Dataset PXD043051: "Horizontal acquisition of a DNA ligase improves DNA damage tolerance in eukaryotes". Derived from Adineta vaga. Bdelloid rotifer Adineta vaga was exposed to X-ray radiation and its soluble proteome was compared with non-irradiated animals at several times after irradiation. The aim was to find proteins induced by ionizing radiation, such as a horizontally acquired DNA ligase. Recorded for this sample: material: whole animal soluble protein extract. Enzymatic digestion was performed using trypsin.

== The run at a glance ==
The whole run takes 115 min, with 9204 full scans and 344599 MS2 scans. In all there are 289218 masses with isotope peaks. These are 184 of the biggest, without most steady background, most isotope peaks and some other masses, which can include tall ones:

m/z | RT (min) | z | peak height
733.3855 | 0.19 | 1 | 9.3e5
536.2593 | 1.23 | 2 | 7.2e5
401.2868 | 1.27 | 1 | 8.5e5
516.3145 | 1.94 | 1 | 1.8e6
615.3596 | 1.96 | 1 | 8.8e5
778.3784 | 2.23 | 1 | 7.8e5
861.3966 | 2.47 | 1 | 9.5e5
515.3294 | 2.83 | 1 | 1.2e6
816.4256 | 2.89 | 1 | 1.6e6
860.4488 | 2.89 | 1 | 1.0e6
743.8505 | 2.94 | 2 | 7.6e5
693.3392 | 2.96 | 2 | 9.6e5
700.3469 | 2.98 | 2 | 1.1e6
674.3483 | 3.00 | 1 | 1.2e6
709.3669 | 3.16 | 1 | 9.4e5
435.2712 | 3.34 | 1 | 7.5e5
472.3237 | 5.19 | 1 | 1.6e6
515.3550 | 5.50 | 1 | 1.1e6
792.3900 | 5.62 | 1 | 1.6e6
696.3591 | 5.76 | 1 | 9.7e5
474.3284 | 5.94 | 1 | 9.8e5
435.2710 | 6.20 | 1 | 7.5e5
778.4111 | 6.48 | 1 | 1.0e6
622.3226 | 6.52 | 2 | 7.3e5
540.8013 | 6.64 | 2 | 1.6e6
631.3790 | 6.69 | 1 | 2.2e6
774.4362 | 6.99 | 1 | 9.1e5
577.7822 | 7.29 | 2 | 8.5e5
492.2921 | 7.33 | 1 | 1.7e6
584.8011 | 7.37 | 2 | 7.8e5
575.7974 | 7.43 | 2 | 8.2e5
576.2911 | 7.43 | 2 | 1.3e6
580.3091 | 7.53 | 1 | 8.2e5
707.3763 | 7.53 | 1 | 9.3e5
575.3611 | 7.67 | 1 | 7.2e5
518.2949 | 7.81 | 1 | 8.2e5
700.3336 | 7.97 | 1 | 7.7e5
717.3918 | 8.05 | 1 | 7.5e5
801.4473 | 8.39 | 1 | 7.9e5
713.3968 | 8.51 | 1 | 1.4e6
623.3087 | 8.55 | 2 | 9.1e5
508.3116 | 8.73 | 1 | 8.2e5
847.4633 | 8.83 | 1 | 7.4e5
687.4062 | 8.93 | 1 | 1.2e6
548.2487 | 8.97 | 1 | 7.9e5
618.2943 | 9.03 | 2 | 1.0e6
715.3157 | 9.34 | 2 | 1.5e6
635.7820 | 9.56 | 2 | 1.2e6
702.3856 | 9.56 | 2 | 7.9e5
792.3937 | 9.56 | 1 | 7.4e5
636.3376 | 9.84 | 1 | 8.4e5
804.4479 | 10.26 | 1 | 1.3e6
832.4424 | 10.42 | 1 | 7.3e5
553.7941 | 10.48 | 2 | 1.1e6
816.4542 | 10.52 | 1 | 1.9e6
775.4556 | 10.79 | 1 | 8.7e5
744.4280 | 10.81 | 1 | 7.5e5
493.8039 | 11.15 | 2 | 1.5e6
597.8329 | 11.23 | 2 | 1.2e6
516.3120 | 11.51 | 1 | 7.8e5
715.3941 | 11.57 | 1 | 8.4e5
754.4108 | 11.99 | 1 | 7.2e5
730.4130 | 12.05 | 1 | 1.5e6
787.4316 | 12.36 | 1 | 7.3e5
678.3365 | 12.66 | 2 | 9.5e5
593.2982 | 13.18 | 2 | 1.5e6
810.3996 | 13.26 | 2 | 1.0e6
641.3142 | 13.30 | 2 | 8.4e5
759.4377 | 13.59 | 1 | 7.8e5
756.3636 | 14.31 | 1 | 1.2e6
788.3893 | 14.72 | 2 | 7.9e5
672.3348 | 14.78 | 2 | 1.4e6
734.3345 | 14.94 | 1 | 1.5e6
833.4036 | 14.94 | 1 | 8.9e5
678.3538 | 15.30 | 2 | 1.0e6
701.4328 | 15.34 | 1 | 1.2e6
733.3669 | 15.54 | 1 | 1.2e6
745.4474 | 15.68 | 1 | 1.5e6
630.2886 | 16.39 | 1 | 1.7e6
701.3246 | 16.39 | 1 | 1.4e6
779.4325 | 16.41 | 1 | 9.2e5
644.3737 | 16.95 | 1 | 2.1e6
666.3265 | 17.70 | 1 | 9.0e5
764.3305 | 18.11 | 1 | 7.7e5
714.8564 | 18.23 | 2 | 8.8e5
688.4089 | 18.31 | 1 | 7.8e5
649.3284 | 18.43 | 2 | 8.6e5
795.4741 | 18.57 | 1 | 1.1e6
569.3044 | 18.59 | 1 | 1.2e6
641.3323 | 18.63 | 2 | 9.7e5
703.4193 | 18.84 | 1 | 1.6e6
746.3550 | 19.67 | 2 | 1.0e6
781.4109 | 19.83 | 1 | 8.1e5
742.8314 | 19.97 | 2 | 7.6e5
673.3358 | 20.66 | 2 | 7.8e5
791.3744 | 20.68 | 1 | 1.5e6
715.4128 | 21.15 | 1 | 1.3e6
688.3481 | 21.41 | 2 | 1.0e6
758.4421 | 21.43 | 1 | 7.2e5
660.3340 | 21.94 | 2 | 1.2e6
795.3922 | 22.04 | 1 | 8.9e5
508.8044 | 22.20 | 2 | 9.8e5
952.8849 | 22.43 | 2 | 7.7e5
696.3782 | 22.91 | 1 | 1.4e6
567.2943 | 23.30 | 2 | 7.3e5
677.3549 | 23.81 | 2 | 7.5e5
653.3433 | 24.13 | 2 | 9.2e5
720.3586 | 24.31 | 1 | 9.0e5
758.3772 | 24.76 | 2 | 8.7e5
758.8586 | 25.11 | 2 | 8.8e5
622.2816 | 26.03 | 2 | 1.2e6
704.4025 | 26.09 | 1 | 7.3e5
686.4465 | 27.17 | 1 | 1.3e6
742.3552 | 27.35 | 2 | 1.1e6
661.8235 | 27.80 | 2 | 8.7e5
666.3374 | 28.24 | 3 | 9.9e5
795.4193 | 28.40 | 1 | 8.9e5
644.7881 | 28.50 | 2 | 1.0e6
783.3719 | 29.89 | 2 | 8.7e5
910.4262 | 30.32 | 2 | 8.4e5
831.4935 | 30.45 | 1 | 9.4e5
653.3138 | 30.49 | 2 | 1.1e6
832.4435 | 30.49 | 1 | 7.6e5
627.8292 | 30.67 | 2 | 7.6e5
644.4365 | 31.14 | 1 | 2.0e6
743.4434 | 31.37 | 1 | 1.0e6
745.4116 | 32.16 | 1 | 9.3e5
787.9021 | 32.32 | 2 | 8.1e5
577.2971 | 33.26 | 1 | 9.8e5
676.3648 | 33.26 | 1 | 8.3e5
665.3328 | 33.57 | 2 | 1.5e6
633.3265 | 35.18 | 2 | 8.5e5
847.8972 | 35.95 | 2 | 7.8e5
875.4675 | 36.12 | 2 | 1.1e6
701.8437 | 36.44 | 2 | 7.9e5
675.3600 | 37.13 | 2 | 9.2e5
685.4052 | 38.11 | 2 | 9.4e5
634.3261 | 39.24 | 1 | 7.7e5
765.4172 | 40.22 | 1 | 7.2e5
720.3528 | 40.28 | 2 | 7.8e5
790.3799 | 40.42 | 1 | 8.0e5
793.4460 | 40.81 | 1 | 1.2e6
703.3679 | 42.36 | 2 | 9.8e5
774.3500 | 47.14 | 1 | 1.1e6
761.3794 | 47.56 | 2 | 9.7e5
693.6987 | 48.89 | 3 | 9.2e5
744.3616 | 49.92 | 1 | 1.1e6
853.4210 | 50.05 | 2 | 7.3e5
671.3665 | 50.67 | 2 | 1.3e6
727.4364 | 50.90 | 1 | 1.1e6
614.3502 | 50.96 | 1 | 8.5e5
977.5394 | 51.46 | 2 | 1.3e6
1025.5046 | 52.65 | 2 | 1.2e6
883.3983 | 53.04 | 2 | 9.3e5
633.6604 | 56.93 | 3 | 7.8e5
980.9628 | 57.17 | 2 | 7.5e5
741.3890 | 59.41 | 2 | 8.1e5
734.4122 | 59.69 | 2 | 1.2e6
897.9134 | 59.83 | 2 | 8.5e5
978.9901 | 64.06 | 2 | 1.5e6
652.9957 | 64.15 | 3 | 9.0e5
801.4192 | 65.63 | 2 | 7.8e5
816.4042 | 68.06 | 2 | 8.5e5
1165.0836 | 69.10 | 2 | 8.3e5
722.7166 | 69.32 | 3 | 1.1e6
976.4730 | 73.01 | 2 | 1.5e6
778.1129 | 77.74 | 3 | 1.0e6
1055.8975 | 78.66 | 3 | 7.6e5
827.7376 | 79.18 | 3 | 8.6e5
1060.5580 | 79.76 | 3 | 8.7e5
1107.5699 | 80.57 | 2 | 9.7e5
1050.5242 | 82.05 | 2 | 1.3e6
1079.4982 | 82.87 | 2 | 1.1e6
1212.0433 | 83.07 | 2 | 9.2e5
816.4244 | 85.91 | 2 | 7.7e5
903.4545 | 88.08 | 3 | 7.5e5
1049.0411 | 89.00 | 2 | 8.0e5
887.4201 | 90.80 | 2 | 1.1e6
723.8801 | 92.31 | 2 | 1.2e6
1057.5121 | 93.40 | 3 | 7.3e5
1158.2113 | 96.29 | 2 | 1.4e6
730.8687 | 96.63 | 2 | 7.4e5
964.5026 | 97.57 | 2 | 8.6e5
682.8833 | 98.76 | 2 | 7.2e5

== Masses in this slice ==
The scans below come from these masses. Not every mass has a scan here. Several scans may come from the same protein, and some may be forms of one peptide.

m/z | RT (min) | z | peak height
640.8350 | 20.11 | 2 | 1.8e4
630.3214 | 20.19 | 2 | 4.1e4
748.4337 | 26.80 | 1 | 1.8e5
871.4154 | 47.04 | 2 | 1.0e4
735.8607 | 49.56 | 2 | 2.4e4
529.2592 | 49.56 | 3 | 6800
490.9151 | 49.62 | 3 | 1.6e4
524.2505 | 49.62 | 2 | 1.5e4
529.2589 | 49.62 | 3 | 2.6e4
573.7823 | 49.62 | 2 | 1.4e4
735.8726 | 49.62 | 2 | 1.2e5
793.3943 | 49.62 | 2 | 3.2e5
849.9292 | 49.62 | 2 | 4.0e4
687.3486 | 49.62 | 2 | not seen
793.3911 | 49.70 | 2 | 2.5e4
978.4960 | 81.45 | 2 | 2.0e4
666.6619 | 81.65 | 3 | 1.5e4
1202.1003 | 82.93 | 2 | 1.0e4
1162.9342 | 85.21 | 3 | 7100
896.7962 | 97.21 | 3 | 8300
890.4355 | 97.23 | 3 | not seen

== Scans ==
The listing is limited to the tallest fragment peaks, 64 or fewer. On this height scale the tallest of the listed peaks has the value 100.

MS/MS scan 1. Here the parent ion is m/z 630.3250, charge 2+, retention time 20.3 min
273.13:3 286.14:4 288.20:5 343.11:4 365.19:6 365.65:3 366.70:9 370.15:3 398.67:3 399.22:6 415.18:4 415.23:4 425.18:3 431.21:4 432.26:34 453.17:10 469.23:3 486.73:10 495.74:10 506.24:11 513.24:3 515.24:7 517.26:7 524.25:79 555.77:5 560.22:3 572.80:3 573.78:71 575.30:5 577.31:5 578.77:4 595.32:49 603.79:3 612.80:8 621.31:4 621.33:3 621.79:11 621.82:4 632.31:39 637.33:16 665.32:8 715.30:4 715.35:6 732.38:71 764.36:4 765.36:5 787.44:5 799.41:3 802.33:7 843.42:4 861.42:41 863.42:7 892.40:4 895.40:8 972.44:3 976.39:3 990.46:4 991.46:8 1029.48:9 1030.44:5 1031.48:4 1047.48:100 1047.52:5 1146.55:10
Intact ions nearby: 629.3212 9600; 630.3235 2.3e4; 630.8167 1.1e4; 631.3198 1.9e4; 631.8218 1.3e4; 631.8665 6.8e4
Proposed sequence: IVGEEHYSVAR
Probability correct: 99%
Protein: ATP synthase subunit beta (JYZ213_LOCUS24259, A0A818NDU0, Adineta steineri)
Peak labels: 432.26 -> y4+, 595.32 -> y5+, 732.38 -> y6+, 366.70 -> y6++, 861.42 -> y7+, 431.21 -> y7++, 990.46 -> y8+, 495.74 -> y8++, 1047.48 -> y9+, 524.25 -> y9++, 1146.55 -> y10+, 573.78 -> y10++, 399.22 -> b4+, 665.32 -> b6+, 415.23 -> y4-NH3+, 577.31 -> y5-H2O+, 715.35 -> y6-NH3+, 843.42 -> y7-H2O+, 972.44 -> y8-H2O+, 486.73 -> y8-H2O++, 1029.48 -> y9-H2O+, 1030.44 -> y9-NH3+, 515.24 -> y9-H2O++, 637.33 -> a6+, 621.31 -> precursor-H2O++, 621.82 -> precursor-NH3++, 415.18 -> int(VGEE), 453.17 -> int(GEEH)

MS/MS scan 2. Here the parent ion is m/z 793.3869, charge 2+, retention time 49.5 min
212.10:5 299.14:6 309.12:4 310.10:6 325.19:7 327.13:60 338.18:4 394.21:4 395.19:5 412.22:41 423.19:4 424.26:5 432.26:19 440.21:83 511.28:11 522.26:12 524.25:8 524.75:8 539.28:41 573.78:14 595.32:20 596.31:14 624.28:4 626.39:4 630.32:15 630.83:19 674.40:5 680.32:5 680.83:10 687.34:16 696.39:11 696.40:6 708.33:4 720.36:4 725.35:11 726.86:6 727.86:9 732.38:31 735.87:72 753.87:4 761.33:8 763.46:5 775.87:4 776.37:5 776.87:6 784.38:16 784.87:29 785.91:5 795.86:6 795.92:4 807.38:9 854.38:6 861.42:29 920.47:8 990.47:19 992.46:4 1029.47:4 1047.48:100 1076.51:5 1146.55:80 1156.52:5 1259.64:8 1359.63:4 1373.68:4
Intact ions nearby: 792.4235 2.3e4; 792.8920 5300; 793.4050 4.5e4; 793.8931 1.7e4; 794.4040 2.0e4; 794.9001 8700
Compared with scan 1, the neutral mass is about 326.12 Da heavier. The peaks in common include scan 1's y5+, y6+, y7+, y8+, y9+, y9++, y10+ and y10++. Shifted by that mass: that scan's b4+ to 725.35 (b7+ here).
Proposed sequence: DPNIVGEEHYSVAR
Probability correct: 99%
Protein: ATP synthase subunit beta (JYZ213_LOCUS24259, A0A818NDU0, Adineta steineri)
Peak labels: 432.26 -> y4+, 595.32 -> y5+, 732.38 -> y6+, 861.42 -> y7+, 990.47 -> y8+, 1047.48 -> y9+, 524.25 -> y9++, 1146.55 -> y10+, 573.78 -> y10++, 1259.64 -> y11+, 630.32 -> y11++, 1373.68 -> y12+, 687.34 -> y12++, 735.87 -> y13++, 327.13 -> b3+, 440.21 -> b4+, 539.28 -> b5+, 596.31 -> b6+, 725.35 -> b7+, 854.38 -> b8+, 1029.47 -> y9-H2O+, 726.86 -> y13-H2O++, 309.12 -> b3-H2O+, 310.10 -> b3-NH3+, 423.19 -> b4-NH3+, 522.26 -> b5-NH3+, 708.33 -> b7-NH3+, 299.14 -> a3+, 412.22 -> a4+, 784.38 -> precursor-H2O++, 784.87 -> precursor-NH3++, 212.10 -> int(PN), 325.19 -> int(PNI), 424.26 -> int(PNIV), 630.83 -> y11++ M+1

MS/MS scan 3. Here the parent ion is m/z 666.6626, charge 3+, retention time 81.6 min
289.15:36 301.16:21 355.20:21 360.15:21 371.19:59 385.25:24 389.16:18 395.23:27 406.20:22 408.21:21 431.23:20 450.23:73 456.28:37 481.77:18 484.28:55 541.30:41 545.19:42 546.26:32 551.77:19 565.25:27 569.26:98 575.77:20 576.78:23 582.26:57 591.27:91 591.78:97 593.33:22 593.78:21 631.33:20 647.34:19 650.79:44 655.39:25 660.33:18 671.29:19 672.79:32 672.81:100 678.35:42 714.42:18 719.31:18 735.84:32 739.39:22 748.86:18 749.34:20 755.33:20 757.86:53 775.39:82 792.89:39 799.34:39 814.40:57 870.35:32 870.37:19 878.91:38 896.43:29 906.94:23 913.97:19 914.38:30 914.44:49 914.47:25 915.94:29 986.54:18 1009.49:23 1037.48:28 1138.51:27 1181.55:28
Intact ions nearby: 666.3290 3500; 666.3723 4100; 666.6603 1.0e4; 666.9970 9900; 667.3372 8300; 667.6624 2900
Proposed sequence: GIAELGIYPAVDPLDSTSR plus an aluminium ion in place of three protons (+23.958 Da), site not determined
Probability correct: 90%
Protein: ATP synthase subunit beta (JYZ213_LOCUS24259, A0A818NDU0, Adineta steineri)
Peak labels: 450.23 -> y4+, 565.25 -> y5+, 678.35 -> y6+, 775.39 -> y7+, 914.38 -> y8+, 1181.55 -> y11+, 591.27 -> y11++, 672.81 -> y12++, 757.86 -> y14++, 814.40 -> y15++, 878.91 -> y16++, 914.44 -> y17++, 371.19 -> b4+, 484.28 -> b5+, 541.30 -> b6+, 660.33 -> y6-H2O+, 582.26 -> y11-H2O++, 748.86 -> y14-H2O++, 749.34 -> y14-NH3++, 456.28 -> a5+, 431.23 -> int(GIYP), 591.78 -> y11++ M+1

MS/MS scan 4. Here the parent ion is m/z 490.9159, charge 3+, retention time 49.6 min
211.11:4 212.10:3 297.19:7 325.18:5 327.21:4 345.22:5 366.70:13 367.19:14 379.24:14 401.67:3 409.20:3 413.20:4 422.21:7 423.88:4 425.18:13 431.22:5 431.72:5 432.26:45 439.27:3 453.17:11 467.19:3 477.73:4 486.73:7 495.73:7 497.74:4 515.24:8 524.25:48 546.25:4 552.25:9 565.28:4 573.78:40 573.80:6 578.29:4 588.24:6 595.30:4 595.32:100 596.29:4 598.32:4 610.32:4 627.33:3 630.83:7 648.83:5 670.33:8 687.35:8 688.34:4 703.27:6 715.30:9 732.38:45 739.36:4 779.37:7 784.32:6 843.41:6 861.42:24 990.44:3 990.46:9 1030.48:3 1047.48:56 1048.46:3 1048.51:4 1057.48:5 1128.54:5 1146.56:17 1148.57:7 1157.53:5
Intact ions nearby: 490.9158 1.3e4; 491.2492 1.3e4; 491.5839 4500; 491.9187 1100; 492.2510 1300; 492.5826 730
Compared with scan 2, the neutral mass is about 115.03 Da lighter. The peaks in common include scan 2's y6+, y7+, y8+, y9+, y9++, y10+, y10++ and y12++. Shifted by that mass: that scan's b4+ to 325.18 (b3+ here), b7+ to 610.32 (b6+ here), b8+ to 739.36 (b7+ here).
Proposed sequence: PNIVGEEHYSVAR
Probability correct: 99%
Protein: ATP synthase subunit beta (JYZ213_LOCUS24259, A0A818NDU0, Adineta steineri)
Peak labels: 345.22 -> y3+, 432.26 -> y4+, 595.32 -> y5+, 732.38 -> y6+, 366.70 -> y6++, 861.42 -> y7+, 431.22 -> y7++, 990.46 -> y8+, 495.73 -> y8++, 1047.48 -> y9+, 524.25 -> y9++, 1146.56 -> y10+, 573.78 -> y10++, 687.35 -> y12++, 212.10 -> b2+, 325.18 -> b3+, 610.32 -> b6+, 739.36 -> b7+, 648.83 -> b12++, 578.29 -> y5-NH3+, 843.41 -> y7-H2O+, 422.21 -> y7-H2O++, 486.73 -> y8-H2O++, 515.24 -> y9-H2O++, 1128.54 -> y10-H2O+, 565.28 -> y10-NH3++, 297.19 -> a3+, 453.17 -> int(GEEH), 431.72 -> y7++ M+1

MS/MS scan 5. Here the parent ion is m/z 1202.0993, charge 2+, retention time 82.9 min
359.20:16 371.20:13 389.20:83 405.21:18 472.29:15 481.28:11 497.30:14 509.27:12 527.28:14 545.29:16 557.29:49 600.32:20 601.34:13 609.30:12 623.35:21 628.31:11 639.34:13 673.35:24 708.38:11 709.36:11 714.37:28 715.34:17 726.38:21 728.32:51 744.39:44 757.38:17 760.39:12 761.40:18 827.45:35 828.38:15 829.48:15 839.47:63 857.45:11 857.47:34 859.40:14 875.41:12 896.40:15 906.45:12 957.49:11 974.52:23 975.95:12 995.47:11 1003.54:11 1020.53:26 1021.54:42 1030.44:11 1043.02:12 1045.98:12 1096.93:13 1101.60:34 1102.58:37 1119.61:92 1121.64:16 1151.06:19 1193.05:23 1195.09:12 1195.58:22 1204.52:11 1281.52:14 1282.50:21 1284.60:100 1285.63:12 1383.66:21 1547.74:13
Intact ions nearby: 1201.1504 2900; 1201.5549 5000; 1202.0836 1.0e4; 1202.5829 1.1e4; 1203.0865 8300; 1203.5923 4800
Proposed sequence: GSITSVQAIYVPADDLTDPAPATT
Probability correct: 90%
Protein: ATP synthase subunit beta (JYZ213_LOCUS24259, A0A818NDU0, Adineta steineri)
Peak labels: 389.20 -> y4+, 557.29 -> y6+, 1284.60 -> y13+, 1383.66 -> y14+, 359.20 -> b4+, 545.29 -> b6+, 673.35 -> b7+, 744.39 -> b8+, 857.47 -> b9+, 1020.53 -> b10+, 1119.61 -> b11+, 371.20 -> y4-H2O+, 527.28 -> b6-H2O+, 726.38 -> b8-H2O+, 839.47 -> b9-H2O+, 1101.60 -> b11-H2O+, 1102.58 -> b11-NH3+, 829.48 -> a9+

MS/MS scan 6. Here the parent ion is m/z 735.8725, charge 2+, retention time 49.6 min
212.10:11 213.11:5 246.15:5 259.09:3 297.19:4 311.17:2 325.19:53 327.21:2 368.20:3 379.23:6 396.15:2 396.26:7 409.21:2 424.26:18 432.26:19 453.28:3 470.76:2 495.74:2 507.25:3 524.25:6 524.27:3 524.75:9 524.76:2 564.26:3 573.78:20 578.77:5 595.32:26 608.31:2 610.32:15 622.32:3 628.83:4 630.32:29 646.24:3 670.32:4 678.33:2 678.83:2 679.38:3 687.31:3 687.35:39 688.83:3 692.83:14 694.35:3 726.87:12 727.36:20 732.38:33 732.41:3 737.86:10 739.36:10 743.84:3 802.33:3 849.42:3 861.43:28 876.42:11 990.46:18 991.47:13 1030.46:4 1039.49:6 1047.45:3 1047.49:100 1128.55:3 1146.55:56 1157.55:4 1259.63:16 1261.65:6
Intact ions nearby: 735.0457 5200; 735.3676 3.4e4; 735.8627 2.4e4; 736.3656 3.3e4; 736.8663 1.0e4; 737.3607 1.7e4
Same neutral mass as scan 4, in a different charge state and at about the same time. Shared peaks include scan 4's y7+, y8+, y8++, y9+, y9++, y10+, y10++ and y12++.
Proposed sequence: PNIVGEEHYSVAR
Probability correct: 99%
Protein: ATP synthase subunit beta (JYZ213_LOCUS24259, A0A818NDU0, Adineta steineri)
Peak labels: 246.15 -> y2+, 432.26 -> y4+, 595.32 -> y5+, 732.38 -> y6+, 861.43 -> y7+, 990.46 -> y8+, 495.74 -> y8++, 1047.49 -> y9+, 524.25 -> y9++, 1146.55 -> y10+, 573.78 -> y10++, 1259.63 -> y11+, 630.32 -> y11++, 687.35 -> y12++, 212.10 -> b2+, 325.19 -> b3+, 424.26 -> b4+, 610.32 -> b6+, 739.36 -> b7+, 876.42 -> b8+, 1039.49 -> b9+, 1030.46 -> y9-NH3+, 1128.55 -> y10-H2O+, 678.33 -> y12-H2O++, 678.83 -> y12-NH3++, 297.19 -> a3+, 396.26 -> a4+, 726.87 -> precursor-H2O++, 727.36 -> precursor-NH3++, 259.09 -> int(EE), 327.21 -> int(NIV), 396.15 -> int(EEH)

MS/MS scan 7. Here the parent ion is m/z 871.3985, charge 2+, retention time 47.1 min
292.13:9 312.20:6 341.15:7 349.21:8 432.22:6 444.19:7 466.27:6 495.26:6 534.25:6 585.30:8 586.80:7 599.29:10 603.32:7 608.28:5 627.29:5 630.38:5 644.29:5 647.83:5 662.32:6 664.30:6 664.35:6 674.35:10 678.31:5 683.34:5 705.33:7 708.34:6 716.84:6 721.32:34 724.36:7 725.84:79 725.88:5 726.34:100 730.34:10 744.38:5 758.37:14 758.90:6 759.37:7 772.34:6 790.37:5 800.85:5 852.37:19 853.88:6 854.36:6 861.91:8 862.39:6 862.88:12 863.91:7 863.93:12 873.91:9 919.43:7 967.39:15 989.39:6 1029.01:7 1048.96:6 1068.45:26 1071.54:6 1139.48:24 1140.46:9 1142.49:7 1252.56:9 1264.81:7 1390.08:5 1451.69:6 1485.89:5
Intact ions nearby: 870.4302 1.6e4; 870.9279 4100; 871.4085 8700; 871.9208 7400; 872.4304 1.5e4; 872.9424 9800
Proposed sequence: YQPTLATDMGTMQER
Probability correct: 99%
Protein: ATP synthase subunit beta (JYZ213_LOCUS24259, A0A818NDU0, Adineta steineri)
Peak labels: 432.22 -> y3+, 664.30 -> y5+, 721.32 -> y6+, 852.37 -> y7+, 967.39 -> y8+, 1068.45 -> y9+, 1139.48 -> y10+, 1252.56 -> y11+, 725.84 -> y13++, 292.13 -> b2+, 603.32 -> b5+, 674.35 -> b6+, 716.84 -> y13-H2O++, 585.30 -> b5-H2O+, 758.37 -> b7-NH3+, 862.39 -> precursor-H2O++, 862.88 -> precursor-NH3++, 726.34 -> y13++ M+1

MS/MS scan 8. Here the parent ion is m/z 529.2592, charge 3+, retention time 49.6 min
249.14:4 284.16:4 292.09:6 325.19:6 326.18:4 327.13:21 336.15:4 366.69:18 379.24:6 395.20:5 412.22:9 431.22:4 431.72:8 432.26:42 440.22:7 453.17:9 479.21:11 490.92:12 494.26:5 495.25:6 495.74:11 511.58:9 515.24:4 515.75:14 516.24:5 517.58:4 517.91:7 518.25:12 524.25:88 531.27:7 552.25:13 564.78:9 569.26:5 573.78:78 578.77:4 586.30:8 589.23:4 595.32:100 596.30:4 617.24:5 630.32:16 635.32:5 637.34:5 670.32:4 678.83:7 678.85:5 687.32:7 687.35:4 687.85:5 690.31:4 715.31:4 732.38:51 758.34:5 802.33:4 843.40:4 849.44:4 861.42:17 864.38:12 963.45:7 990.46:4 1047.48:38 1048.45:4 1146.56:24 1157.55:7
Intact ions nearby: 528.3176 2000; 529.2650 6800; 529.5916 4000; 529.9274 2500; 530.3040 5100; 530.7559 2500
The same neutral mass as scan 2, at another charge and at about the same time. Recurring here: scan 2's y7+, y8+, y9+, y9++, y10+, y10++, y11++ and y12++.
Proposed sequence: DPNIVGEEHYSVAR
Probability correct: 99%
Protein: ATP synthase subunit beta (JYZ213_LOCUS24259, A0A818NDU0, Adineta steineri)
Peak labels: 432.26 -> y4+, 595.32 -> y5+, 732.38 -> y6+, 366.69 -> y6++, 861.42 -> y7+, 431.22 -> y7++, 990.46 -> y8+, 495.74 -> y8++, 1047.48 -> y9+, 524.25 -> y9++, 1146.56 -> y10+, 573.78 -> y10++, 630.32 -> y11++, 687.35 -> y12++, 327.13 -> b3+, 440.22 -> b4+, 596.30 -> b6+, 515.24 -> y9-H2O++, 564.78 -> y10-H2O++, 678.83 -> y12-NH3++, 412.22 -> a4+, 325.19 -> int(PNI), 453.17 -> int(GEEH), 687.85 -> y12++ M+1

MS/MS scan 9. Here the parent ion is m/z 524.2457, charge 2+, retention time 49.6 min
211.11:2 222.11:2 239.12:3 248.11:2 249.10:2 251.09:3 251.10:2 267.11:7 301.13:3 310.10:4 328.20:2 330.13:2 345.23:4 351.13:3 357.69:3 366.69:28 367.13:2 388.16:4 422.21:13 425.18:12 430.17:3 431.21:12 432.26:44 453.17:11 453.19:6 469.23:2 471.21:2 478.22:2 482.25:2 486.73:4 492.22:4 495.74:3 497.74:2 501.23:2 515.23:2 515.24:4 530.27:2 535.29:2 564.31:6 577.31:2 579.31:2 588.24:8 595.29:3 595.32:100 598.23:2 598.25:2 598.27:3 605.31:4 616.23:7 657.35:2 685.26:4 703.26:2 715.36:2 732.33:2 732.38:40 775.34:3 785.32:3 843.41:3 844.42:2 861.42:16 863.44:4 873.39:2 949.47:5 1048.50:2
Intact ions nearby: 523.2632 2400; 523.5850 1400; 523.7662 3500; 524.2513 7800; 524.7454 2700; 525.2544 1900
Compared with scan 1, this peptide measures about 212.16 Da lighter. Shared peaks include that scan's y4+, y5+, y6+, y6++, y7+, y7++ and y8++. Shifted by that mass: that scan's b6+ to 453.17 (b4+ here).
Proposed sequence: GEEHYSVAR
Probability correct: 99%
Protein: ATP synthase subunit beta (JYZ213_LOCUS24259, A0A818NDU0, Adineta steineri)
Peak labels: 345.23 -> y3+, 432.26 -> y4+, 595.32 -> y5+, 732.38 -> y6+, 366.69 -> y6++, 861.42 -> y7+, 431.21 -> y7++, 495.74 -> y8++, 453.17 -> b4+, 616.23 -> b5+, 873.39 -> b8+, 328.20 -> y3-NH3+, 577.31 -> y5-H2O+, 715.36 -> y6-NH3+, 357.69 -> y6-H2O++, 843.41 -> y7-H2O+, 422.21 -> y7-H2O++, 486.73 -> y8-H2O++, 598.23 -> b5-H2O+, 685.26 -> b6-H2O+, 425.18 -> a4+, 588.24 -> a5+, 515.24 -> precursor-H2O++, 239.12 -> int(EH-CO), 249.10 -> int(EH-H2O), 251.10 -> int(YS), 267.11 -> int(EH), 301.13 -> int(HY), 388.16 -> int(HYS), 430.17 -> int(EHY)

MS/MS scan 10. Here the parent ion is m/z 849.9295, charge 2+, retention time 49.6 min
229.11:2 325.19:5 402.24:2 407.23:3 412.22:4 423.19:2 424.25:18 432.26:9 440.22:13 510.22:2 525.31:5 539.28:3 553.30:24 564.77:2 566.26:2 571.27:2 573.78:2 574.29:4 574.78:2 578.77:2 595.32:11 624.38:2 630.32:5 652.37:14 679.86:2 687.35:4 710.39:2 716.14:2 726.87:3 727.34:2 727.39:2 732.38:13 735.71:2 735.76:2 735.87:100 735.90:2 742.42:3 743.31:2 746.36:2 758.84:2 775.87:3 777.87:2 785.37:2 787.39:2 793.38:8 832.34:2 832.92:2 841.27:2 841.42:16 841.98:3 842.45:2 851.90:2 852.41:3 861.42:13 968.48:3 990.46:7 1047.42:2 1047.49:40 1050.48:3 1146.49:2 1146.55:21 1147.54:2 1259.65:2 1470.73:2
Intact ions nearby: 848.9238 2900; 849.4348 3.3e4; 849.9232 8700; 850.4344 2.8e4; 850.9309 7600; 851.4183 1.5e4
Against scan 2, this peptide measures about 113.09 Da heavier. Shared peaks include that scan's y8+, y9+, y10+, y10++, y11+, y11++, y12++ and y13++. Moved by the same mass: scan 2's b3+ to 440.22 (b4+ here), b4+ to 553.30 (b5+ here), b5+ to 652.37 (b6+ here).
Proposed sequence: LDPNIVGEEHYSVAR
Probability correct: 99%
Protein: ATP synthase subunit beta (JYZ213_LOCUS24259, A0A818NDU0, Adineta steineri)
Peak labels: 432.26 -> y4+, 595.32 -> y5+, 732.38 -> y6+, 861.42 -> y7+, 990.46 -> y8+, 1047.49 -> y9+, 1146.55 -> y10+, 573.78 -> y10++, 1259.65 -> y11+, 630.32 -> y11++, 687.35 -> y12++, 1470.73 -> y13+, 735.87 -> y13++, 793.38 -> y14++, 440.22 -> b4+, 553.30 -> b5+, 652.37 -> b6+, 727.34 -> b13++, 564.77 -> y10-H2O++, 726.87 -> y13-H2O++, 423.19 -> b4-NH3+, 412.22 -> a4+, 525.31 -> a5+, 841.42 -> precursor-NH3++, 325.19 -> int(PNI), 424.25 -> int(PNIV)

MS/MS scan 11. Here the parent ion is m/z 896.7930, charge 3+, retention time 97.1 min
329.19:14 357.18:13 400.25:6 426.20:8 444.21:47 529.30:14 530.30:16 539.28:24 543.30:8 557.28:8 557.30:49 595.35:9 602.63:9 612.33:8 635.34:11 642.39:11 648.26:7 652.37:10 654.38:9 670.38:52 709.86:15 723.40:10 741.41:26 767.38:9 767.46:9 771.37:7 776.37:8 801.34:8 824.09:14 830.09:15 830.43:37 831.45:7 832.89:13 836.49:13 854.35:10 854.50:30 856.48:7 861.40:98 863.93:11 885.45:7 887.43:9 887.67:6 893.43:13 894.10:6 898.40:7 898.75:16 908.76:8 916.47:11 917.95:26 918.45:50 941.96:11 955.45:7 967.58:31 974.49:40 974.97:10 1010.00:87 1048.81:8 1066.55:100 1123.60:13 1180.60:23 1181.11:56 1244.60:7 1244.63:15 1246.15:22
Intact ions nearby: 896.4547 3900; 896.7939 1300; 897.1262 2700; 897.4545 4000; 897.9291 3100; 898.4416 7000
Proposed sequence: SLQDIIAILGMDELSDDDK(+57.02)LTVAR
Probability correct: 30%
Other possibilities: something else 70%
Protein: ATP synthase subunit beta (JYZ213_LOCUS24259, A0A818NDU0, Adineta steineri), if the peptide is right
Peak labels: 709.86 -> y12++, 767.38 -> y13++, 832.89 -> y14++, 861.40 -> y15++, 917.95 -> y16++, 974.49 -> y17++, 1010.00 -> y18++, 1066.55 -> y19++, 1180.60 -> y21++, 1244.63 -> y22++, 830.09 -> y22+++, 329.19 -> b3+, 444.21 -> b4+, 557.30 -> b5+, 670.38 -> b6+, 741.41 -> b7+, 854.50 -> b8+, 967.58 -> b9+, 426.20 -> b4-H2O+, 539.28 -> b5-H2O+, 652.37 -> b6-H2O+, 723.40 -> b7-H2O+, 836.49 -> b8-H2O+, 529.30 -> a5+, 642.39 -> a6+, 357.18 -> int(LQD), 400.25 -> int(K(+57.02)LT), 830.43 -> y22+++ M+1, 918.45 -> y16++ M+1, 1181.11 -> y21++ M+1

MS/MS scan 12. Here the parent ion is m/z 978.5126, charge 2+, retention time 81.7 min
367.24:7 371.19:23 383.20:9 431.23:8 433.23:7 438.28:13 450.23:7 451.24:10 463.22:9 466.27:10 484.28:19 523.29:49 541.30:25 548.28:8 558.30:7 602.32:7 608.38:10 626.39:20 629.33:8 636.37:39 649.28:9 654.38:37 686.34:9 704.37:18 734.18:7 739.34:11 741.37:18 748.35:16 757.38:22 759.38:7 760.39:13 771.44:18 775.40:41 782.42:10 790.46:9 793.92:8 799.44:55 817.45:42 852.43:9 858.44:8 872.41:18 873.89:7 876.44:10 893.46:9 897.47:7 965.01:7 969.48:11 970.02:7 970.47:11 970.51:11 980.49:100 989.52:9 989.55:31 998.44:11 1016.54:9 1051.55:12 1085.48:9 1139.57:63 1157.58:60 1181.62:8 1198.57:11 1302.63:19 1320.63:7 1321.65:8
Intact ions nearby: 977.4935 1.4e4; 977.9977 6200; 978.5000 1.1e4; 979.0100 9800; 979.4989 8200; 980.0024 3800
Proposed sequence: not identified

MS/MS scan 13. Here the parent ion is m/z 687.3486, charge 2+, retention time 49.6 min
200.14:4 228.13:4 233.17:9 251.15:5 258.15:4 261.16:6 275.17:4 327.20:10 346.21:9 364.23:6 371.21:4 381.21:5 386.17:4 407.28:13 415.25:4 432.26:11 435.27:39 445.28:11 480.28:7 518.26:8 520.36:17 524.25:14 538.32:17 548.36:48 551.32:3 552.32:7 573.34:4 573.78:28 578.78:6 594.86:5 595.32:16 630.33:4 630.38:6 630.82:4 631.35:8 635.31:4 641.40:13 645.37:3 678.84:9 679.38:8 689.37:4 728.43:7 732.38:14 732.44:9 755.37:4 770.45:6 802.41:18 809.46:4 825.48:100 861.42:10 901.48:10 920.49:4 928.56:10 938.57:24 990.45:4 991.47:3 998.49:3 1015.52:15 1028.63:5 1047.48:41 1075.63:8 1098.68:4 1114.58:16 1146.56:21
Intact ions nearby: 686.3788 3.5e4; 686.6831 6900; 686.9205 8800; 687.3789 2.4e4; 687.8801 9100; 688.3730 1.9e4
Relative to scan 4, this peptide measures about 97.04 Da lighter. The peaks in common include scan 4's y4+, y5+, y6+, y7+, y9+, y9++, y10+ and y10++.
Proposed sequence: NIVGEEHYSVAR
Probability correct: 99%
Protein: ATP synthase subunit beta (JYZ213_LOCUS24259, A0A818NDU0, Adineta steineri)
Peak labels: 432.26 -> y4+, 595.32 -> y5+, 732.38 -> y6+, 861.42 -> y7+, 1047.48 -> y9+, 524.25 -> y9++, 1146.56 -> y10+, 573.78 -> y10++, 630.33 -> y11++, 228.13 -> b2+, 327.20 -> b3+, 200.14 -> a2+, 678.84 -> precursor-NH3++, 258.15 -> int(SVA), 630.82 -> y11++ M+1

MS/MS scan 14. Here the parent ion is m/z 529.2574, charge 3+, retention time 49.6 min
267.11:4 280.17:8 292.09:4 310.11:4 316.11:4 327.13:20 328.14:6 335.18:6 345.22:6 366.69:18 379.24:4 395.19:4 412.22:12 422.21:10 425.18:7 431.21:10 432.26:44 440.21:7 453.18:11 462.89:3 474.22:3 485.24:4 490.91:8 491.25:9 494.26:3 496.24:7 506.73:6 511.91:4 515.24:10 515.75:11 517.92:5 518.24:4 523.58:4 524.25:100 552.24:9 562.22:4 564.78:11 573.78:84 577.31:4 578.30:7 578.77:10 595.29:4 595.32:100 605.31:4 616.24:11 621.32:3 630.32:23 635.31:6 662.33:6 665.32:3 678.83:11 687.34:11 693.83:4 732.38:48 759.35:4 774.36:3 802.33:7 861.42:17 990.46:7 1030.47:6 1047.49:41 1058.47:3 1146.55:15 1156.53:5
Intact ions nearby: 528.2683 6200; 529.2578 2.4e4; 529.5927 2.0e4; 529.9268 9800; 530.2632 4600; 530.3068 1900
The same precursor as scan 8 and at about the same time. Shared peaks include scan 8's y7++, y8+, y9+, y9++, y10+, y10++, y11++ and y12++.
Proposed sequence: DPNIVGEEHYSVAR
Probability correct: 99%
Protein: ATP synthase subunit beta (JYZ213_LOCUS24259, A0A818NDU0, Adineta steineri)
Peak labels: 345.22 -> y3+, 432.26 -> y4+, 595.32 -> y5+, 732.38 -> y6+, 366.69 -> y6++, 861.42 -> y7+, 431.21 -> y7++, 990.46 -> y8+, 1047.49 -> y9+, 524.25 -> y9++, 1146.55 -> y10+, 573.78 -> y10++, 630.32 -> y11++, 687.34 -> y12++, 490.91 -> y13+++, 327.13 -> b3+, 440.21 -> b4+, 577.31 -> y5-H2O+, 515.24 -> y9-H2O++, 564.78 -> y10-H2O++, 621.32 -> y11-H2O++, 678.83 -> y12-NH3++, 310.11 -> b3-NH3+, 578.30 -> b6-H2O+, 412.22 -> a4+, 523.58 -> precursor-NH3+++, 267.11 -> int(EH), 316.11 -> int(GEE), 453.18 -> int(GEEH), 515.75 -> y9-H2O++ M+1

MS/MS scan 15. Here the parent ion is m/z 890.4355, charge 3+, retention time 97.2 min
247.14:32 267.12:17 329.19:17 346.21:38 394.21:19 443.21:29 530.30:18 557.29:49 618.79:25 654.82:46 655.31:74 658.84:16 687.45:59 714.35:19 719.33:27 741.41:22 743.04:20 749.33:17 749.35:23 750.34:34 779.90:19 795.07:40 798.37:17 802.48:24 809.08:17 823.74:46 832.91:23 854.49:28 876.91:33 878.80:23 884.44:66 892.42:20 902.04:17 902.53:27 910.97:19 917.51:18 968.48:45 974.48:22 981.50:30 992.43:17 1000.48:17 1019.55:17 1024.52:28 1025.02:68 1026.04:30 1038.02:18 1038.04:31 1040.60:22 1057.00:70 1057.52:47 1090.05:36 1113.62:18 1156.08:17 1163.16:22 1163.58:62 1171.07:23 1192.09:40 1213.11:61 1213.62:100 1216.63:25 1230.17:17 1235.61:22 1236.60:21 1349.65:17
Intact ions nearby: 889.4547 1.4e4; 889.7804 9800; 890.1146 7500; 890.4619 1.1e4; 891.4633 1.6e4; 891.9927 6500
Proposed sequence: SLQDIIAILGMDELSDDDKLTVAR and a calcium ion in place of two protons (+37.947 Da), position not fixed by the fragments
Probability correct: 40%
Other possibilities: something else 60%
Protein: ATP synthase subunit beta (JYZ213_LOCUS24259, A0A818NDU0, Adineta steineri), if the peptide is right
Peak labels: 687.45 -> y6+, 802.48 -> y7+, 917.51 -> y8+, 1000.48 -> y18++, 1057.00 -> y19++, 1171.07 -> y21++, 823.74 -> y22+++, 557.29 -> b5+, 741.41 -> b7+, 854.49 -> b8+, 749.33 -> y13-NH3++, 884.44 -> precursor-H2O+++

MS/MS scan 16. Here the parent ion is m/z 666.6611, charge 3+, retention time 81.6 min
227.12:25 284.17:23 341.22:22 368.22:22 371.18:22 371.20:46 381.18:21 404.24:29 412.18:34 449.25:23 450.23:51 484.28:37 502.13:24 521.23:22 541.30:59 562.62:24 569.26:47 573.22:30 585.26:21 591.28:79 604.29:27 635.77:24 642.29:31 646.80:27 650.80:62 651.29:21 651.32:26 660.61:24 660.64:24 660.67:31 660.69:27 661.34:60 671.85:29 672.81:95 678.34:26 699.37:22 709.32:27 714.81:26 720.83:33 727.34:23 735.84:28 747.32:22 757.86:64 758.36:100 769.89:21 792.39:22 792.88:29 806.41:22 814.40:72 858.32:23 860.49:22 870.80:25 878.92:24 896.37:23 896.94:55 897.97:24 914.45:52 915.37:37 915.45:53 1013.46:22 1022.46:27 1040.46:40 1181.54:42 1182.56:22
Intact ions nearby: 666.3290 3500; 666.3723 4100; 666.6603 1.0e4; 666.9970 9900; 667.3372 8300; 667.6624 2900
Same precursor as scan 3 and at about the same time. A modification may sit on another residue here, which would move the fragments between the two sites. Shared peaks include scan 3's y4+, y11+, y11++, y12++, y14++, y15++, y16++ and y17++.
Proposed sequence: GIAELGIYPAVDPLDSTSR + an aluminium ion in place of three protons (+23.958 Da) (site open)
Probability correct: 90%
Protein: ATP synthase subunit beta (JYZ213_LOCUS24259, A0A818NDU0, Adineta steineri)
Peak labels: 450.23 -> y4+, 1013.46 -> y9+, 1181.54 -> y11+, 591.28 -> y11++, 672.81 -> y12++, 757.86 -> y14++, 814.40 -> y15++, 878.92 -> y16++, 914.45 -> y17++, 371.20 -> b4+, 484.28 -> b5+, 541.30 -> b6+, 896.37 -> y8-H2O+, 720.83 -> y13-NH3++, 660.67 -> precursor-H2O+++, 758.36 -> y14++ M+1

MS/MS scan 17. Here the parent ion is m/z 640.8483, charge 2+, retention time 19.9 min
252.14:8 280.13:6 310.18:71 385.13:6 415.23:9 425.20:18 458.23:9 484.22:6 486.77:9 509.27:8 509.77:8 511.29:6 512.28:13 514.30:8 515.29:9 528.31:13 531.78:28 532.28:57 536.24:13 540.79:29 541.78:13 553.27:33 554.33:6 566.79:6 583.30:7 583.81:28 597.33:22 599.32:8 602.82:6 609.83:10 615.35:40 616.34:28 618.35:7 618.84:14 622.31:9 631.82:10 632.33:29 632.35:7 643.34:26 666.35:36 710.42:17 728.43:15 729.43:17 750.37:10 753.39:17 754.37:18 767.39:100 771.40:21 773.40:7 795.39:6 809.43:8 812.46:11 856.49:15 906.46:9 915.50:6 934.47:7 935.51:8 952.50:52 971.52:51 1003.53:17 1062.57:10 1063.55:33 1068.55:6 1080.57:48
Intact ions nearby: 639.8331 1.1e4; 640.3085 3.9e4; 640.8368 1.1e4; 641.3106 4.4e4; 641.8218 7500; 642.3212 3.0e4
Proposed sequence: SIQK(+57.02)TLQDYK
Probability correct: 90%
Protein: ATP synthase subunit beta (JYZ213_LOCUS24259, A0A818NDU0, Adineta steineri)
Peak labels: 310.18 -> y2+, 425.20 -> y3+, 553.27 -> y4+, 666.35 -> y5+, 767.39 -> y6+, 952.50 -> y7+, 1080.57 -> y8+, 540.79 -> y8++, 597.33 -> y9++, 514.30 -> b4+, 615.35 -> b5+, 728.43 -> b6+, 856.49 -> b7+, 971.52 -> b8+, 536.24 -> y4-NH3+, 750.37 -> y6-NH3+, 1062.57 -> y8-H2O+, 1063.55 -> y8-NH3+, 531.78 -> y8-H2O++, 532.28 -> y8-NH3++, 710.42 -> b6-H2O+, 632.33 -> precursor-NH3++, 415.23 -> int(QK(+57.02)T), 458.23 -> int(TLQD), 528.31 -> int(IQK(+57.02)T)

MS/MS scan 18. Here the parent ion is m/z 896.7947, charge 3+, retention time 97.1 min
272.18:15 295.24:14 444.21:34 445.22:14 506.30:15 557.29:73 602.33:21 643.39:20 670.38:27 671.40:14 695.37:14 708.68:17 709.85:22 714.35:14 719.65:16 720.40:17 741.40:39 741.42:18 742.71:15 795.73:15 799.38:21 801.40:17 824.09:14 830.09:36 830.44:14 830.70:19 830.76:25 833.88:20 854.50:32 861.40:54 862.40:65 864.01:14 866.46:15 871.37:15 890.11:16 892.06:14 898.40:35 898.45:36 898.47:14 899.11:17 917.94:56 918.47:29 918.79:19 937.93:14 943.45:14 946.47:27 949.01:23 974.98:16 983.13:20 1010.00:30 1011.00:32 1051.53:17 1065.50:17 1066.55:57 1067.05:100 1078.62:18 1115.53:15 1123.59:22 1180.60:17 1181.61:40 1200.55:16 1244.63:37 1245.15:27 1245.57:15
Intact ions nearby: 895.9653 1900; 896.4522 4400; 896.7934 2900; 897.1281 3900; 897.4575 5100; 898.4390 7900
Proposed sequence: SLQDIIAILGMDELSDDDK(+57.02)LTVAR
Probability correct: 25%
Other possibilities: something else 75%
Protein: ATP synthase subunit beta (JYZ213_LOCUS24259, A0A818NDU0, Adineta steineri), if the peptide is right
Peak labels: 861.40 -> y15++, 917.94 -> y16++, 1010.00 -> y18++, 1066.55 -> y19++, 1180.60 -> y21++, 1244.63 -> y22++, 830.09 -> y22+++, 444.21 -> b4+, 557.29 -> b5+, 670.38 -> b6+, 741.42 -> b7+, 854.50 -> b8+, 1065.50 -> b19++, 1067.05 -> y19++ M+1

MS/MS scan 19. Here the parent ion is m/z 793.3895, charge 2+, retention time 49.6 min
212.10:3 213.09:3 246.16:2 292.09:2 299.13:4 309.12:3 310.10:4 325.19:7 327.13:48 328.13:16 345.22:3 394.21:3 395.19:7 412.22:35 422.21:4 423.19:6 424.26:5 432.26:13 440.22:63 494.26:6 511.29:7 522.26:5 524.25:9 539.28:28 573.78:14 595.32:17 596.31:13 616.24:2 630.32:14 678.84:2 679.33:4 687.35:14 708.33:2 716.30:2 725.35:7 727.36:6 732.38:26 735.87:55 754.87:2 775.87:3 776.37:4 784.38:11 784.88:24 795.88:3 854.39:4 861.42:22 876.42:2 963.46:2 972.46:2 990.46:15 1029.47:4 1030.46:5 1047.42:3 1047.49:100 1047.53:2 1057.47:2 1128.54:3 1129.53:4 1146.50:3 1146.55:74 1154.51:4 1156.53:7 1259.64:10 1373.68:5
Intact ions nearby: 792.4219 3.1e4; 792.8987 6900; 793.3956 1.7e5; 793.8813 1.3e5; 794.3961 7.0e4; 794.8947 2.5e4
The same precursor as scan 2 and at about the same time. Recurring here: scan 2's y9++, y10+, y10++, y11+, y11++, y12+, y12++ and y13++.
Proposed sequence: DPNIVGEEHYSVAR
Probability correct: 99%
Protein: ATP synthase subunit beta (JYZ213_LOCUS24259, A0A818NDU0, Adineta steineri)
Peak labels: 246.16 -> y2+, 345.22 -> y3+, 432.26 -> y4+, 595.32 -> y5+, 732.38 -> y6+, 861.42 -> y7+, 990.46 -> y8+, 1047.49 -> y9+, 524.25 -> y9++, 1146.55 -> y10+, 573.78 -> y10++, 1259.64 -> y11+, 630.32 -> y11++, 1373.68 -> y12+, 687.35 -> y12++, 735.87 -> y13++, 213.09 -> b2+, 327.13 -> b3+, 440.22 -> b4+, 539.28 -> b5+, 596.31 -> b6+, 725.35 -> b7+, 854.39 -> b8+, 1154.51 -> b10+, 972.46 -> y8-H2O+, 1029.47 -> y9-H2O+, 1030.46 -> y9-NH3+, 1128.54 -> y10-H2O+, 1129.53 -> y10-NH3+, 678.84 -> y12-NH3++, 727.36 -> y13-NH3++, 309.12 -> b3-H2O+, 310.10 -> b3-NH3+, 422.21 -> b4-H2O+, 423.19 -> b4-NH3+, 522.26 -> b5-NH3+, 708.33 -> b7-NH3+, 299.13 -> a3+, 412.22 -> a4+, 511.29 -> a5+, 784.38 -> precursor-H2O++, 784.88 -> precursor-NH3++, 212.10 -> int(PN), 325.19 -> int(PNI), 424.26 -> int(PNIV)

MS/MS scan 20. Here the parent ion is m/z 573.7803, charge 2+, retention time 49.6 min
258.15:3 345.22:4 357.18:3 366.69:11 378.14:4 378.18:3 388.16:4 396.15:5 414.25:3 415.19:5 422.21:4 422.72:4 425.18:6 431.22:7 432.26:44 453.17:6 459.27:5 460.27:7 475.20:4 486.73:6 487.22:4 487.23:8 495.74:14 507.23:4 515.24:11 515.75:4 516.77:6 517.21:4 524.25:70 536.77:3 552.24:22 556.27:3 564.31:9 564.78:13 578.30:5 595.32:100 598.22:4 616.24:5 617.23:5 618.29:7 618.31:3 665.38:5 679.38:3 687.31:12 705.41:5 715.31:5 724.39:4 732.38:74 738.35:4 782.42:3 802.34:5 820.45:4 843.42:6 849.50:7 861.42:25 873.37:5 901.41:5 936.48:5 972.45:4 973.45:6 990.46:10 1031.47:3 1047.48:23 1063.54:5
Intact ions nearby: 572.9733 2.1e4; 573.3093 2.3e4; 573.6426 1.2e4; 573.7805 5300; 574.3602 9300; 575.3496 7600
Relative to scan 9, this peptide measures about 99.07 Da heavier. The two peak together, so the shorter may have broken off the longer in the ion source. Recurring here: scan 9's y3+, y4+, y5+, y6+, y6++, y7+, y7++ and y8++. Moved by the same mass: that scan's b4+ to 552.24 (b5+ here), b5+ to 715.31 (b6+ here), b8+ to 972.45 (b9+ here).
Proposed sequence: VGEEHYSVAR
Probability correct: 99%
Protein: ATP synthase subunit beta (JYZ213_LOCUS24259, A0A818NDU0, Adineta steineri)
Peak labels: 345.22 -> y3+, 432.26 -> y4+, 595.32 -> y5+, 732.38 -> y6+, 366.69 -> y6++, 861.42 -> y7+, 431.22 -> y7++, 990.46 -> y8+, 495.74 -> y8++, 1047.48 -> y9+, 524.25 -> y9++, 415.19 -> b4+, 552.24 -> b5+, 715.31 -> b6+, 802.34 -> b7+, 901.41 -> b8+, 972.45 -> b9+, 486.73 -> b9++, 414.25 -> y4-H2O+, 578.30 -> y5-NH3+, 843.42 -> y7-H2O+, 422.21 -> y7-H2O++, 973.45 -> y8-NH3+, 487.22 -> y8-NH3++, 515.24 -> y9-H2O++, 258.15 -> a3+, 687.31 -> a6+, 564.78 -> precursor-H2O++, 378.14 -> int(EEH-H2O), 388.16 -> int(HYS), 396.15 -> int(EEH), 453.17 -> int(GEEH), 487.23 -> int(HYSV), 517.21 -> int(EHYS)

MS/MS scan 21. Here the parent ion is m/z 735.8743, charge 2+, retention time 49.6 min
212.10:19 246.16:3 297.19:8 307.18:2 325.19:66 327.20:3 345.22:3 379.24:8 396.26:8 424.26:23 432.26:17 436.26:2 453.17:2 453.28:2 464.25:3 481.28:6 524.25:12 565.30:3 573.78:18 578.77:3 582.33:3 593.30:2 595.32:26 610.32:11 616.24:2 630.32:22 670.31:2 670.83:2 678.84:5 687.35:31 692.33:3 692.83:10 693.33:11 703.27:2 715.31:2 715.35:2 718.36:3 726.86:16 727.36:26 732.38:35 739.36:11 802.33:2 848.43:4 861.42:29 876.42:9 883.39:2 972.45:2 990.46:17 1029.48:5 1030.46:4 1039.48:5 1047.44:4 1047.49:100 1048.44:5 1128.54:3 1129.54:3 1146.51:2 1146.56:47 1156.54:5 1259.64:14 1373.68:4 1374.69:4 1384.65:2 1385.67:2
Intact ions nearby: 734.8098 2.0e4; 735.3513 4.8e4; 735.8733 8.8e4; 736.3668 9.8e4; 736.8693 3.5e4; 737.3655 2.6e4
The same precursor as scan 6 and at about the same time. Recurring here: that scan's y8+, y9+, y9++, y10+, y10++, y11+, y11++ and y12++.
Proposed sequence: PNIVGEEHYSVAR
Probability correct: 99%
Protein: ATP synthase subunit beta (JYZ213_LOCUS24259, A0A818NDU0, Adineta steineri)
Peak labels: 345.22 -> y3+, 432.26 -> y4+, 595.32 -> y5+, 732.38 -> y6+, 861.42 -> y7+, 990.46 -> y8+, 1047.49 -> y9+, 524.25 -> y9++, 1146.56 -> y10+, 573.78 -> y10++, 1259.64 -> y11+, 630.32 -> y11++, 1373.68 -> y12+, 687.35 -> y12++, 212.10 -> b2+, 325.19 -> b3+, 424.26 -> b4+, 481.28 -> b5+, 610.32 -> b6+, 739.36 -> b7+, 876.42 -> b8+, 1039.48 -> b9+, 715.35 -> y6-NH3+, 972.45 -> y8-H2O+, 1029.48 -> y9-H2O+, 1030.46 -> y9-NH3+, 1128.54 -> y10-H2O+, 1129.54 -> y10-NH3+, 678.84 -> y12-NH3++, 307.18 -> b3-H2O+, 464.25 -> b5-NH3+, 593.30 -> b6-NH3+, 297.19 -> a3+, 396.26 -> a4+, 453.28 -> a5+, 582.33 -> a6+, 848.43 -> a8+, 726.86 -> precursor-H2O++, 727.36 -> precursor-NH3++, 453.17 -> int(GEEH), 1374.69 -> y12+ M+1

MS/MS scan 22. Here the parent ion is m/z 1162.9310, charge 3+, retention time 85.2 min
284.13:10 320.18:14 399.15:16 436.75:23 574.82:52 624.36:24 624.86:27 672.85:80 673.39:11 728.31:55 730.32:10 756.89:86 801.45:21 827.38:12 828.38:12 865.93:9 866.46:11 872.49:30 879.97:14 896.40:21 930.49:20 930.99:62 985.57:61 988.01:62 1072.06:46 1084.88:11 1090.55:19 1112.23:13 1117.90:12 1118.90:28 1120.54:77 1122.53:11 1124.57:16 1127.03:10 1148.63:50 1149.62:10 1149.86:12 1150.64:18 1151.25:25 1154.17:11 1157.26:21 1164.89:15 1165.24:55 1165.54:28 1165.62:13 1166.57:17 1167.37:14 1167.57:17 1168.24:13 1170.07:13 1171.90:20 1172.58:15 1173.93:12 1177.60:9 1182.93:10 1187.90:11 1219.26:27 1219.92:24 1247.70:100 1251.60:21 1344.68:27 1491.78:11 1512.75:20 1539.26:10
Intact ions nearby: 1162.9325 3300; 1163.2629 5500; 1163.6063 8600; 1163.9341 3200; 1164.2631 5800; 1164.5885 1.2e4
Proposed sequence: KGSITSVQAIYVPADDLTDPAPATTFAHLDATTV
Probability correct: 90%
Protein: ATP synthase subunit beta (JYZ213_LOCUS24259, A0A818NDU0, Adineta steineri)
Peak labels: 320.18 -> y3+, 1344.68 -> y13+, 672.85 -> y13++, 1512.75 -> y15+, 756.89 -> y15++, 1120.54 -> y22++, 1170.07 -> y23++, 1251.60 -> y24++, 673.39 -> b7+, 801.45 -> b8+, 872.49 -> b9+, 436.75 -> b9++, 985.57 -> b10+, 1148.63 -> b11+, 574.82 -> b11++, 1247.70 -> b12+, 624.36 -> b12++, 879.97 -> b17++, 930.49 -> b18++, 988.01 -> b19++, 1072.06 -> b21++, 1157.26 -> precursor-NH3+++, 284.13 -> int(PAD), 399.15 -> int(PADD), 624.86 -> b12++ M+1

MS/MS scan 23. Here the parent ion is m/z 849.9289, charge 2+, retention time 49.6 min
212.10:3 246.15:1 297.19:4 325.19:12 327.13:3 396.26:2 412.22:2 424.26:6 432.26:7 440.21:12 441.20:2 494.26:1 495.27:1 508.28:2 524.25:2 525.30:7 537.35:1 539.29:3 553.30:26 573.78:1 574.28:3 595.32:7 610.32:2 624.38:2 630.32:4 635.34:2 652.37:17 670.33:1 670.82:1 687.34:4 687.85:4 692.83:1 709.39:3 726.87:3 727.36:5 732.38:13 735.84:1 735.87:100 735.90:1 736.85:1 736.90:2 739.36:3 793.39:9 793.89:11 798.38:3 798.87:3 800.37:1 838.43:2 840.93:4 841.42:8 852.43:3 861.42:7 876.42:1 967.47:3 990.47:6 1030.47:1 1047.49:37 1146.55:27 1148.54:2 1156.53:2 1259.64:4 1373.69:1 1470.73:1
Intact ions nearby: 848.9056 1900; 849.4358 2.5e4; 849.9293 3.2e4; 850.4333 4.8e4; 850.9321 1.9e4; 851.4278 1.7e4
The same precursor as scan 10 and at about the same time. The peaks in common include scan 10's y10+, y10++, y11+, y11++, y12++, y13+, y13++ and y14++.
Proposed sequence: LDPNIVGEEHYSVAR
Probability correct: 99%
Protein: ATP synthase subunit beta (JYZ213_LOCUS24259, A0A818NDU0, Adineta steineri)
Peak labels: 246.15 -> y2+, 432.26 -> y4+, 595.32 -> y5+, 732.38 -> y6+, 861.42 -> y7+, 990.47 -> y8+, 1047.49 -> y9+, 524.25 -> y9++, 1146.55 -> y10+, 573.78 -> y10++, 1259.64 -> y11+, 630.32 -> y11++, 1373.69 -> y12+, 687.34 -> y12++, 1470.73 -> y13+, 735.87 -> y13++, 793.39 -> y14++, 440.21 -> b4+, 553.30 -> b5+, 652.37 -> b6+, 709.39 -> b7+, 838.43 -> b8+, 967.47 -> b9+, 727.36 -> b13++, 1030.47 -> y9-NH3+, 726.87 -> y13-H2O++, 635.34 -> b6-NH3+, 412.22 -> a4+, 525.30 -> a5+, 624.38 -> a6+, 840.93 -> precursor-H2O++, 841.42 -> precursor-NH3++, 212.10 -> int(PN), 325.19 -> int(PNI), 327.13 -> int(DPN), 424.26 -> int(PNIV), 610.32 -> int(PNIVGE), 687.85 -> y12++ M+1, 793.89 -> y14++ M+1

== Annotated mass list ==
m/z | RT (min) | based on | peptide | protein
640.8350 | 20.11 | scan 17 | SIQK(+57.02)TLQDYK | ATP synthase subunit beta (A0A818NDU0)
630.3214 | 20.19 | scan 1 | IVGEEHYSVAR | ATP synthase subunit beta (A0A818NDU0)
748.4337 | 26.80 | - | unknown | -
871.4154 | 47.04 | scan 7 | YQPTLATDMGTMQER | ATP synthase subunit beta (A0A818NDU0)
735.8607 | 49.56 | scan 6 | PNIVGEEHYSVAR | ATP synthase subunit beta (A0A818NDU0)
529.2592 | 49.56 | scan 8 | DPNIVGEEHYSVAR | ATP synthase subunit beta (A0A818NDU0)
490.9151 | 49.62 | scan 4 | PNIVGEEHYSVAR | ATP synthase subunit beta (A0A818NDU0)
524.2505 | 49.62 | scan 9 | GEEHYSVAR | ATP synthase subunit beta (A0A818NDU0)
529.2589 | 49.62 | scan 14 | DPNIVGEEHYSVAR | ATP synthase subunit beta (A0A818NDU0)
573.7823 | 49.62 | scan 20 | VGEEHYSVAR | ATP synthase subunit beta (A0A818NDU0)
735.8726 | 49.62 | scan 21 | PNIVGEEHYSVAR | ATP synthase subunit beta (A0A818NDU0)
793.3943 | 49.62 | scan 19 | DPNIVGEEHYSVAR | ATP synthase subunit beta (A0A818NDU0)
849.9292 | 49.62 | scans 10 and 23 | LDPNIVGEEHYSVAR | ATP synthase subunit beta (A0A818NDU0)
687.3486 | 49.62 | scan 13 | NIVGEEHYSVAR | ATP synthase subunit beta (A0A818NDU0)
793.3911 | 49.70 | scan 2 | DPNIVGEEHYSVAR | ATP synthase subunit beta (A0A818NDU0)
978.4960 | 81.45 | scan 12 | unknown | -
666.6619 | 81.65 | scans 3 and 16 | GIAELGIYPAVDPLDSTSR with an aluminium ion in place of three protons (+23.958 Da); the site is not settled | ATP synthase subunit beta (A0A818NDU0)
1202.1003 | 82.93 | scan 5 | GSITSVQAIYVPADDLTDPAPATT | ATP synthase subunit beta (A0A818NDU0)
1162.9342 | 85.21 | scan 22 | KGSITSVQAIYVPADDLTDPAPATTFAHLDATTV | ATP synthase subunit beta (A0A818NDU0)
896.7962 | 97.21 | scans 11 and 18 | SLQDIIAILGMDELSDDDK(+57.02)LTVAR (only a guess) | ATP synthase subunit beta (A0A818NDU0), if the peptide is right
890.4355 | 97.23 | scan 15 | SLQDIIAILGMDELSDDDKLTVAR, carrying a calcium ion in place of two protons (+37.947 Da) at an undetermined site (only a guess) | ATP synthase subunit beta (A0A818NDU0), if the peptide is right

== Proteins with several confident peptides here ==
- Scans 1, 2, 3, 4, 5, 6, 7, 8, 9, 10, 13, 14, 16, 17, 19, 20, 21, 22 and 23: 12 peptides of ATP synthase subunit beta (JYZ213_LOCUS24259, A0A818NDU0, Adineta steineri). These scans cover residues 370-384, 390-423, 427-445 and 447-471 of its 566 residues. Scans 11, 15 and 18 may belong here too.